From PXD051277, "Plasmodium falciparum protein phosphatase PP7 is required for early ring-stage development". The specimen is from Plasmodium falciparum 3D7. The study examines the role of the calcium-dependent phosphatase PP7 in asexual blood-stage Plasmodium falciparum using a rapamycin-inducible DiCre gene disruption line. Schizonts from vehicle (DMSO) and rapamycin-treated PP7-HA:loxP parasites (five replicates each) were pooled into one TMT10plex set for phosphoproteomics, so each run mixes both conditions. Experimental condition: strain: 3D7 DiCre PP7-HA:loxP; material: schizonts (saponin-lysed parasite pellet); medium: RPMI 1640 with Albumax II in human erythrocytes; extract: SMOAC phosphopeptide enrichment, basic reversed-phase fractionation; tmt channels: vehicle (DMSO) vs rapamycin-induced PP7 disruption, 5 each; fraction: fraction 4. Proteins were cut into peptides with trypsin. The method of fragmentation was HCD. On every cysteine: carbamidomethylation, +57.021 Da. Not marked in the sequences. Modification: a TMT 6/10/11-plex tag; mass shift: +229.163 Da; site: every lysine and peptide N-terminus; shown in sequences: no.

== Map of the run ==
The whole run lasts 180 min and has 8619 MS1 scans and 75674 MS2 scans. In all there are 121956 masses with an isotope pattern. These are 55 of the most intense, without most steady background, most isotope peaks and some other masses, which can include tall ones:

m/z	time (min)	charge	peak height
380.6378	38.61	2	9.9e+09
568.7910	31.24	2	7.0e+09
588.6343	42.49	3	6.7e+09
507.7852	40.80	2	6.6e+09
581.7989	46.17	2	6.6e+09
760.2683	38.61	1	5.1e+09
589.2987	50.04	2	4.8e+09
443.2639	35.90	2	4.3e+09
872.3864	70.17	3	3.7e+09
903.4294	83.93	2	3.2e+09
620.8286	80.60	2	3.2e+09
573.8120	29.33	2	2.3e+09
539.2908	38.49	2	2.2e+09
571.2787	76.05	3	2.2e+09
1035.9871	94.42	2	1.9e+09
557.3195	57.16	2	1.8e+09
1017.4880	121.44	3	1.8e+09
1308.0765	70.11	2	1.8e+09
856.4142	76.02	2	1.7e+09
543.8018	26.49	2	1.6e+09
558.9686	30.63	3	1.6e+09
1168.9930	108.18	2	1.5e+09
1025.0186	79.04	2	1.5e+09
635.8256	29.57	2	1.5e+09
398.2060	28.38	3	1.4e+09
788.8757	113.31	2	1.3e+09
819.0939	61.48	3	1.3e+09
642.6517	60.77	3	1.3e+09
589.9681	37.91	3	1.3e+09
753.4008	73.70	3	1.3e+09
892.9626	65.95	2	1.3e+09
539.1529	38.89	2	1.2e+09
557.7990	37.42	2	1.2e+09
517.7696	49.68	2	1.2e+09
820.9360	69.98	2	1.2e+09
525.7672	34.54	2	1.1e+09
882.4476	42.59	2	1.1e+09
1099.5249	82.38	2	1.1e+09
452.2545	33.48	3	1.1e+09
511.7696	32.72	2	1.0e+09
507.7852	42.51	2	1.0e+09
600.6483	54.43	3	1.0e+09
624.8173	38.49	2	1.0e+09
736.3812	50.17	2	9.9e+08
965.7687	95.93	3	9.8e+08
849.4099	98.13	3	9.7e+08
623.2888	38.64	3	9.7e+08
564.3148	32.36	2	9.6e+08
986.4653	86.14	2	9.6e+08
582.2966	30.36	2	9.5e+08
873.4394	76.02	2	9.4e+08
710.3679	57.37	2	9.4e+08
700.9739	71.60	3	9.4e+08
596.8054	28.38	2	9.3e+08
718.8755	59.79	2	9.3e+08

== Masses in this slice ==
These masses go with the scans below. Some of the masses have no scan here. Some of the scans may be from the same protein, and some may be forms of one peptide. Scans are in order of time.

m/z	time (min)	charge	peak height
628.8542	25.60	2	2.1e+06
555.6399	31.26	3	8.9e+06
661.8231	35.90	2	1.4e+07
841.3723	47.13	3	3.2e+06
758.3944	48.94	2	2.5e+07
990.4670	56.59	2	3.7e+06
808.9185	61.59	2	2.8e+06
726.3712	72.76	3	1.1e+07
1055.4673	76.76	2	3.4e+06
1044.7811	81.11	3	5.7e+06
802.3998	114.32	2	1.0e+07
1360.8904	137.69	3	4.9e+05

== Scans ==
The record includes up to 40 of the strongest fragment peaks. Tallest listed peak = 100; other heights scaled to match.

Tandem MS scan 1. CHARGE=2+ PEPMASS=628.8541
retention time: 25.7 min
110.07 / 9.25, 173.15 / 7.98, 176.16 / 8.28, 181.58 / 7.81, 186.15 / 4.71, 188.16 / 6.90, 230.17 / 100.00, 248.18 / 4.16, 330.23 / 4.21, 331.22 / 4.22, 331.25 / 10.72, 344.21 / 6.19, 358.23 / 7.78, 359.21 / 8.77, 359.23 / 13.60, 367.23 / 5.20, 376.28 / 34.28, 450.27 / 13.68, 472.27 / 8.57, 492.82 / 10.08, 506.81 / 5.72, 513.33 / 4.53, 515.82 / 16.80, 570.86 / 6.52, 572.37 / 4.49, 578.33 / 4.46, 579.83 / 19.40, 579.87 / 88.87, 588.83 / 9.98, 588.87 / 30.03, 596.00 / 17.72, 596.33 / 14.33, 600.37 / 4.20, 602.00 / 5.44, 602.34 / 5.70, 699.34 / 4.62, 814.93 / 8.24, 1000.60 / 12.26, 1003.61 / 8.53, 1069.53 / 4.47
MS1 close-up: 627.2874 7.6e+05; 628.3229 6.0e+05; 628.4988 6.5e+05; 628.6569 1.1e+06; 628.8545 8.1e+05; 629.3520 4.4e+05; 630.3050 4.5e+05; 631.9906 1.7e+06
Peaks accounted for: 110.07 imm(H), 230.17 cleaved tag, 344.21 b1, 376.28 y1, 513.33 y2, 600.37 y3
Peptide matches:
1. NTDPSHK - 25%
2. EGVDHNK - 20%
3. another sequence or form - 55%

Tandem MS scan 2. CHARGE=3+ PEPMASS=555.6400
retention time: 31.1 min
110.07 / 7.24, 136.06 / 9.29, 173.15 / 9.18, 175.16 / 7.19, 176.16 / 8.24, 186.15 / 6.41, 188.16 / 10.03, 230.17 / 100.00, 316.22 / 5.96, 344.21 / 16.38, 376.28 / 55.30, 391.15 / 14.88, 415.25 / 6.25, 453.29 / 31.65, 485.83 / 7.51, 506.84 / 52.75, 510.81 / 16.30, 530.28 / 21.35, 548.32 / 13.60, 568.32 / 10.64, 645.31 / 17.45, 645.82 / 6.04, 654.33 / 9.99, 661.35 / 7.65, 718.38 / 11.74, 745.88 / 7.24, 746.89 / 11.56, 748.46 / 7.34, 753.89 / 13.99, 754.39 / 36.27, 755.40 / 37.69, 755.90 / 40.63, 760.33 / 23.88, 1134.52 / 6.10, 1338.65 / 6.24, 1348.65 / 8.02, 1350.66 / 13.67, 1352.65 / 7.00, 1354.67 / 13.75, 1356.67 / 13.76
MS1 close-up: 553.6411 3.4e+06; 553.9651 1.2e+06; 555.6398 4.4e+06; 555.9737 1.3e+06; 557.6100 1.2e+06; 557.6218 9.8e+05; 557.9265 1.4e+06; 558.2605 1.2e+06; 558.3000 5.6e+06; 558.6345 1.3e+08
Peaks accounted for: 230.17 cleaved tag, 316.22 a1, 344.21 b1, 376.28 y1, 415.25 b2, 453.29 y4++, 510.81 y5++, 530.28 b3, 548.32 y3, 568.32 y6++, 645.31 b4, 661.35 y8++, 760.33 b5
Peptide matches:
1. NADDDKGDK - 99%

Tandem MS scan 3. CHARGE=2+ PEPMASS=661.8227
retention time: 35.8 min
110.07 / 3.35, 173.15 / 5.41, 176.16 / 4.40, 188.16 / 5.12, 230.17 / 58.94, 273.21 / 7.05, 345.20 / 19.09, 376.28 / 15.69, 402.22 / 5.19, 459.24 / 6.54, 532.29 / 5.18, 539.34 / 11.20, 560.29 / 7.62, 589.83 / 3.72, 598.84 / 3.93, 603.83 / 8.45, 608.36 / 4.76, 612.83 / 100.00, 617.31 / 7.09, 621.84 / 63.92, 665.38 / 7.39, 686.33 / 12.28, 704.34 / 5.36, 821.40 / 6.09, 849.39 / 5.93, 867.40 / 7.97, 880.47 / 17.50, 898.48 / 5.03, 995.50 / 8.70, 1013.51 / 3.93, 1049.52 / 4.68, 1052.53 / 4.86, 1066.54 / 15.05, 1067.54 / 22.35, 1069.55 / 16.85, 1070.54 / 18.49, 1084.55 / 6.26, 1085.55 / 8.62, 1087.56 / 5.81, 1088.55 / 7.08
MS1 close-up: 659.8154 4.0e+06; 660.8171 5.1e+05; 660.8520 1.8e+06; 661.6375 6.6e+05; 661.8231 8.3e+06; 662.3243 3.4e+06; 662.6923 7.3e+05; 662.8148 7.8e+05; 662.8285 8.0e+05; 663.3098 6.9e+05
Peaks accounted for: 230.17 cleaved tag, 345.20 b1, 376.28 y1, 402.22 b2, 459.24 b3, 532.29 a4, 539.34 y2, 560.29 b4, 608.36 y3-H3PO4, 612.83 parent-H3PO4++, 617.31 b5, 665.38 y4-H3PO4, 686.33 b6-H3PO4, 849.39 b7-H3PO4, 880.47 y7-H3PO4
Peptide matches:
1. DGGTGS(+79.97)YK - 99%

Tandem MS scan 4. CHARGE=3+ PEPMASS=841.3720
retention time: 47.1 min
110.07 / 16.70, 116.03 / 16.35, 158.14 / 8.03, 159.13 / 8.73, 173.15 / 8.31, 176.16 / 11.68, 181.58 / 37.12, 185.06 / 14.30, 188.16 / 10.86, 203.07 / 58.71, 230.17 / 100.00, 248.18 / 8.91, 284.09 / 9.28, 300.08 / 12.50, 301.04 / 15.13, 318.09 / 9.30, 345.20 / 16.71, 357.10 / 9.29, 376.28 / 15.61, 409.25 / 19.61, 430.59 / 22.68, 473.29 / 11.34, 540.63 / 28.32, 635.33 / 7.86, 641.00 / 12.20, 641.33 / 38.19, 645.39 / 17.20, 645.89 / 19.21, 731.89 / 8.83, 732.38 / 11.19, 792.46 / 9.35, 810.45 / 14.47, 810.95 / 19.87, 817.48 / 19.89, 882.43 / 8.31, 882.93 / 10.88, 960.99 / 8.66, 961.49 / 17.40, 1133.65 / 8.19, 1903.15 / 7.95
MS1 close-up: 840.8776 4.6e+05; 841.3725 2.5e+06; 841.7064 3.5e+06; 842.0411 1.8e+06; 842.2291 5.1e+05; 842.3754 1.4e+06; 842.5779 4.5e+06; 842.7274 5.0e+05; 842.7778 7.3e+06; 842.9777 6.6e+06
Peaks accounted for: 203.07 y2-H3PO4, 230.17 cleaved tag, 301.04 y2, 318.09 y3-H3PO4, 345.20 b1, 409.25 b3++, 645.39 b5++, 645.89 b5++ iso1, 810.45 b8++, 810.95 b8++ iso1, 817.48 b3, 960.99 b11++, 961.49 b11++ iso1
Peptide matches:
1. DKDKDNTDEGDEGDDS(+79.97) - 90%

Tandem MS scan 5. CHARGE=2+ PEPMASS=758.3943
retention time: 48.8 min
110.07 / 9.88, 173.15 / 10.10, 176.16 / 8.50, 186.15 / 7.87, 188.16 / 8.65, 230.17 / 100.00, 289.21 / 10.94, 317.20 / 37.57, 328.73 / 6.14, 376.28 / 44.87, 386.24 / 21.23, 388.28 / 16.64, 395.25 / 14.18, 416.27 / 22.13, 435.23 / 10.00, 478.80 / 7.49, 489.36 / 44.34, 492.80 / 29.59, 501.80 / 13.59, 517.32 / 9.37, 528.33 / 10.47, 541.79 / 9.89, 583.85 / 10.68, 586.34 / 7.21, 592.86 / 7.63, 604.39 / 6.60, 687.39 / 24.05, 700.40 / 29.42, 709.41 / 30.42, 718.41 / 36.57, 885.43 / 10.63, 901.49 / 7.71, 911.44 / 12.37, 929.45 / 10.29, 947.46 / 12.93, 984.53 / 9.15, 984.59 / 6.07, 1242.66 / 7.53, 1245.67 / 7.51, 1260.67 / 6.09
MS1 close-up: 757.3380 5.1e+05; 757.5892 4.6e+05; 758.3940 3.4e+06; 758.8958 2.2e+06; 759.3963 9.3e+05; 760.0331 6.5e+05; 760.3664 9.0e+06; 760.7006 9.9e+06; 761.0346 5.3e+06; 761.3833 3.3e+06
Peaks accounted for: 230.17 cleaved tag, 289.21 a1, 317.20 b1, 376.28 y1, 388.28 a2, 416.27 b2, 489.36 y2, 517.32 b3, 586.34 b4-H3PO4, 604.39 y3, 709.41 parent-H3PO4++, 901.49 y6-H3PO4, 929.45 b7-H3PO4
Peptide matches:
1. SVTS(+79.97)NNDIK - 99%

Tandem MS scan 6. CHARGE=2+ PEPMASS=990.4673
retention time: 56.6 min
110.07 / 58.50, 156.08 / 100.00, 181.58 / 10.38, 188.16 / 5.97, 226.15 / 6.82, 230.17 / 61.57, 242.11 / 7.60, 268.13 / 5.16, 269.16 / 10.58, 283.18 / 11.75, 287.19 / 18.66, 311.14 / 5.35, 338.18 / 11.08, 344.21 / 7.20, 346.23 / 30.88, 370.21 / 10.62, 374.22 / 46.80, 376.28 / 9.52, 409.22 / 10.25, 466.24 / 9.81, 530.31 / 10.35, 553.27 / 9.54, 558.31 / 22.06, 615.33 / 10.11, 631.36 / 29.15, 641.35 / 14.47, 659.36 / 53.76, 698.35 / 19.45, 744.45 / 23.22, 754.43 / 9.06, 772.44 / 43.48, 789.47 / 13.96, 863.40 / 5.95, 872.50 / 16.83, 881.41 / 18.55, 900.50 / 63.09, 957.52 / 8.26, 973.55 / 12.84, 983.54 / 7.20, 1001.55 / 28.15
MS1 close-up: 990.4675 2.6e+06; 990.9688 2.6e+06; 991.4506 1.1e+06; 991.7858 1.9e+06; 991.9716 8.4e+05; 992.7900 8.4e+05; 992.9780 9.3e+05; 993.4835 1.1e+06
Peaks accounted for: 110.07 imm(H), 156.08 y1, 230.17 cleaved tag, 242.11 internal PGS, 269.16 y2, 287.19 b1, 338.18 y3-H3PO4, 346.23 a2, 374.22 b2, 409.22 y4-H3PO4, 466.24 y5-H3PO4, 530.31 a4, 553.27 y6-H3PO4, 558.31 b4, 631.36 a5, 641.35 b5-H2O, 659.36 b5, 744.45 a6, 754.43 b6-H2O, 772.44 b6, 872.50 a7, 881.41 y10-H3PO4, 900.50 b7, 973.55 a8, 983.54 b8-H2O, 1001.55 b8
Peptide matches:
1. GSPSTLQTPGSSSGAS(+79.97)LH - 85%
2. GSPSTLQTPGSSS(+79.97)GASLH - 10%

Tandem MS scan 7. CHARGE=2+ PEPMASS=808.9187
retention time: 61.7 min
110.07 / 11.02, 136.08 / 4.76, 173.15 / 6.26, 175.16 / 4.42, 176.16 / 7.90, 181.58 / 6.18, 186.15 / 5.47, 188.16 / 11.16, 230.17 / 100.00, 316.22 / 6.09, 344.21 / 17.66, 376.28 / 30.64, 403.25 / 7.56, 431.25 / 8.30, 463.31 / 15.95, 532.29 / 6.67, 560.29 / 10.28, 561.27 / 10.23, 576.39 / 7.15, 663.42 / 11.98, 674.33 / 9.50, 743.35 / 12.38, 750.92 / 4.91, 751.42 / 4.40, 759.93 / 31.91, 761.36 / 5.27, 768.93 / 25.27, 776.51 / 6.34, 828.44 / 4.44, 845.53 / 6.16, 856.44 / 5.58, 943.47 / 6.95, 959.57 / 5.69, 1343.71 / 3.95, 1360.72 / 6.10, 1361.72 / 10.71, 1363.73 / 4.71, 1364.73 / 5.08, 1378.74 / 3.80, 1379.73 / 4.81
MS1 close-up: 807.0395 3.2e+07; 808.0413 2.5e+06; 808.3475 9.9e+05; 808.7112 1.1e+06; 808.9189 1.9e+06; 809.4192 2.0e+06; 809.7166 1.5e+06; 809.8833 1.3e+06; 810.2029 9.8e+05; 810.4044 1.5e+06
Peaks accounted for: 230.17 cleaved tag, 316.22 a1, 344.21 b1, 376.28 y1, 403.25 a2, 431.25 b2, 463.31 y2, 532.29 a3, 560.29 b3, 576.39 y3, 663.42 y4, 674.33 b4, 743.35 b5-H3PO4, 759.93 parent-H3PO4++, 776.51 y5, 845.53 y6-H3PO4, 856.44 b6-H3PO4, 943.47 b7-H3PO4, 959.57 y7-H3PO4
Peptide matches:
1. NSENS(+79.97)LSLSK - 98%

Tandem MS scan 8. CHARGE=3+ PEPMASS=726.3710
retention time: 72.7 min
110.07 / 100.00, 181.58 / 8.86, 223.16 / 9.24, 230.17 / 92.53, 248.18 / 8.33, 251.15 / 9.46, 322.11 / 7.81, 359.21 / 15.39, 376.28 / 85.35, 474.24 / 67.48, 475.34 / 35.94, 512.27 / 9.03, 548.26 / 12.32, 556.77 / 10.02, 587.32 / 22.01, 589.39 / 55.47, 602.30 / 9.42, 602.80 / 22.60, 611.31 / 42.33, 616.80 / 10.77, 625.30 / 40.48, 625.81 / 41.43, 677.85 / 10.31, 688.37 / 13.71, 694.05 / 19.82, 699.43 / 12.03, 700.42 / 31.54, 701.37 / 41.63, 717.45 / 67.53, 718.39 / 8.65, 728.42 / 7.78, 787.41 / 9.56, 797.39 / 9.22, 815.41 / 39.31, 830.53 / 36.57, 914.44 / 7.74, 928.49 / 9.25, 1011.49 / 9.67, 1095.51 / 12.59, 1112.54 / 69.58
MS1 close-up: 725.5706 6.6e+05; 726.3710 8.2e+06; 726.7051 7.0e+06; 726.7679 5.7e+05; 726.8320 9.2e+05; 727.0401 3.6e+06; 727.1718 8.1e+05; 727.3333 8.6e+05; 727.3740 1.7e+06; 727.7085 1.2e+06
Peaks accounted for: 110.07 imm(H), 223.16 internal HL-CO, 230.17 cleaved tag, 251.15 internal HL, 359.21 b1, 376.28 y1, 474.24 b2, 475.34 y2, 587.32 b3, 589.39 y3, 616.80 y8-NH3++, 625.30 y8++, 625.81 y8++ iso1, 699.43 y4-H2O, 700.42 y4-NH3, 701.37 b4, 717.45 y4, 787.41 a5, 797.39 b5-H2O, 815.41 b5, 830.53 y5, 928.49 b6, 1112.54 b8-H3PO4
Peptide matches:
1. EDLNNIS(+79.97)DHLQNVK - 99%

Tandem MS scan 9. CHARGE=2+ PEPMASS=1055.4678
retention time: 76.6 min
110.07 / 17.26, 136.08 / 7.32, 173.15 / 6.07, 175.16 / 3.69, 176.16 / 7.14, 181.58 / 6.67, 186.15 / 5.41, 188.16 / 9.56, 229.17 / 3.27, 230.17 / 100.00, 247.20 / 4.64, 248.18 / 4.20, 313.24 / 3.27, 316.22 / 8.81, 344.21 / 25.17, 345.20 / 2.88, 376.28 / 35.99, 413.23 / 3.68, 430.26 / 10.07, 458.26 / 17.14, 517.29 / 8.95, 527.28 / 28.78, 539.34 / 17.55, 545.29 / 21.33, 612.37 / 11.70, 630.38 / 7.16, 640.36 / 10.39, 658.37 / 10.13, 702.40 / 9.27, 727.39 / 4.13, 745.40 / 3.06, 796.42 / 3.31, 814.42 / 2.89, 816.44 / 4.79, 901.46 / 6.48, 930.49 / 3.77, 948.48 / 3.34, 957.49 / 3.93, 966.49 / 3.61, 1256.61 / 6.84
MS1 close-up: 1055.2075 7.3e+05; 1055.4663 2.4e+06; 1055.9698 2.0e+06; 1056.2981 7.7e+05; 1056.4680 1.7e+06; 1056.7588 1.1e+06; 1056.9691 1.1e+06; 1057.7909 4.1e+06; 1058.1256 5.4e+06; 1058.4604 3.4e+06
Peaks accounted for: 136.08 imm(Y), 230.17 cleaved tag, 316.22 a1, 344.21 b1, 376.28 y1, 430.26 a2, 458.26 b2, 517.29 a3, 527.28 b3-H2O, 539.34 y2, 545.29 b3, 630.38 a4, 640.36 b4-H2O, 658.37 b4, 702.40 y3, 727.39 b5-H2O, 745.40 b5, 814.42 b6-H3PO4, 816.44 y4, 901.46 b7-H3PO4, 930.49 y5
Peptide matches:
1. NNSISS(+79.97)ST(+79.97)NNYYK - 50%
2. NNSISSS(+79.97)T(+79.97)NNYYK - 30%
3. NNSISS(+79.97)S(+79.97)TNNYYK - 10%
4. NNSIS(+79.97)SST(+79.97)NNYYK - 5%

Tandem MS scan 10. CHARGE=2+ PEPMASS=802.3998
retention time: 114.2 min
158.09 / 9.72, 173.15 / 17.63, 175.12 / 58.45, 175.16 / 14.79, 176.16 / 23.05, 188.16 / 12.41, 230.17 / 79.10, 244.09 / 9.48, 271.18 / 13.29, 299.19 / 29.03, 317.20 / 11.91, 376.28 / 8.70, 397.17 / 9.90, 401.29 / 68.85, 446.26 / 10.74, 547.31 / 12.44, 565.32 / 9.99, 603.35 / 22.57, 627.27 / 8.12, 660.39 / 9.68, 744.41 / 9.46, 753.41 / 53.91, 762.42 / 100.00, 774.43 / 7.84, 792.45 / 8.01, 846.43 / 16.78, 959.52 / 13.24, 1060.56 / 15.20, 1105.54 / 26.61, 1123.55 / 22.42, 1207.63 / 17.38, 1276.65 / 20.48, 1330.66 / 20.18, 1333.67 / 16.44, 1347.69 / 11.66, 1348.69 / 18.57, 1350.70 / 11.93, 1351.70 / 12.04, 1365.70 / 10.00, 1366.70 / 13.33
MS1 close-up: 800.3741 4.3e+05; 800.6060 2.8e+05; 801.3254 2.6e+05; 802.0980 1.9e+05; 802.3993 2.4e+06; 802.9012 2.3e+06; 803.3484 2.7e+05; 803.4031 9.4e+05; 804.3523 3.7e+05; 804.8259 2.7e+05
Peaks accounted for: 158.09 y1-NH3, 175.12 y1, 230.17 cleaved tag, 244.09 internal NE, 271.18 y2-NH3, 397.17 b1, 401.29 y3, 446.26 b2-H3PO4, 547.31 b3-H3PO4, 603.35 y5, 627.27 b3-H2O, 660.39 b4-H3PO4, 753.41 parent-H3PO4++, 774.43 b5-H3PO4, 846.43 y7, 959.52 y8, 1060.56 y9, 1105.54 b8-H3PO4, 1207.63 y10
Peptide matches:
1. S(+79.97)FTINESDLLR - 99%

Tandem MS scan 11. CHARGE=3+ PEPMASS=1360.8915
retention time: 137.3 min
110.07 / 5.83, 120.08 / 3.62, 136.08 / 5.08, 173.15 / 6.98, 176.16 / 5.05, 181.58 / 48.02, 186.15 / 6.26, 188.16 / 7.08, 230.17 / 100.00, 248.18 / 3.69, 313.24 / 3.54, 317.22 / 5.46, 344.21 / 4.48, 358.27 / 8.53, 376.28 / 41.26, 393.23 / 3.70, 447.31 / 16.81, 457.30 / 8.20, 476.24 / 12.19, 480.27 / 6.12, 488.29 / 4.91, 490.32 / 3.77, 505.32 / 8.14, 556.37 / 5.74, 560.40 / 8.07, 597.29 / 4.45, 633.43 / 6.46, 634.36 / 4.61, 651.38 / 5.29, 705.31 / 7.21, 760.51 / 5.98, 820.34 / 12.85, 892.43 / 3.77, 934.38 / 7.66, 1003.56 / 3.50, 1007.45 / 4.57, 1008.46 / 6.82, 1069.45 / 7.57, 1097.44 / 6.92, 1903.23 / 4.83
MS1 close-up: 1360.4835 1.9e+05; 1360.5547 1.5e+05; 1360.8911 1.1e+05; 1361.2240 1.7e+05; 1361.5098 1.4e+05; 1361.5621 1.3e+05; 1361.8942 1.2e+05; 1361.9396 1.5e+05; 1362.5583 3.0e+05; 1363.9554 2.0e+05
Peaks accounted for: nothing assigned
Peptide matches: no reliable match

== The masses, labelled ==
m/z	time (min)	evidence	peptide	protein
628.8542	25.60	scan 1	NTDPSHK (only a guess)	-
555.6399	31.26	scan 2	NADDDKGDK	Pfs16
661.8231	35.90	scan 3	DGGTGS(+79.97)YK	VPS13 domain-containing protein, putative (C0H5H6)
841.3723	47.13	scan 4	DKDKDNTDEGDEGDDS(+79.97)	Pfs16
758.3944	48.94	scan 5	SVTS(+79.97)NNDIK	VPS13 domain-containing protein, putative (C0H5H6)
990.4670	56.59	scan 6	GSPSTLQTPGSSSGAS(+79.97)LH (site uncertain)	Pfs16
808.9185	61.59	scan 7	NSENS(+79.97)LSLSK	VPS13 domain-containing protein, putative (C0H5H6)
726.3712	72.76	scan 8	EDLNNIS(+79.97)DHLQNVK	N-alpha-acetyltransferase 15, NatA auxiliary subunit, putative (Q8I4Y9)
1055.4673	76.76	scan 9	NNSISS(+79.97)ST(+79.97)NNYYK (site uncertain)	VPS13 domain-containing protein, putative (C0H5H6)
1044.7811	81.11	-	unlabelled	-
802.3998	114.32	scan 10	S(+79.97)FTINESDLLR	VPS13 domain-containing protein, putative (C0H5H6)
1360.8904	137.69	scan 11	unlabelled	-

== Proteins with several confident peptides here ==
- Scans 2, 4 and 6: 3 peptides of Parasitophorous vacuole membrane protein S16 (Pfs16, Q6ZMA7). These scans cover residues 38-55 and 133-157 of its 157 residues.
- Scans 3, 5, 7, 9 and 10: 5 peptides of VPS13 domain-containing protein, putative (PF3D7_1346400, C0H5H6). These scans cover residues 5211-5219, 5258-5267, 5293-5313 and 5437-5447 of its 5988 residues.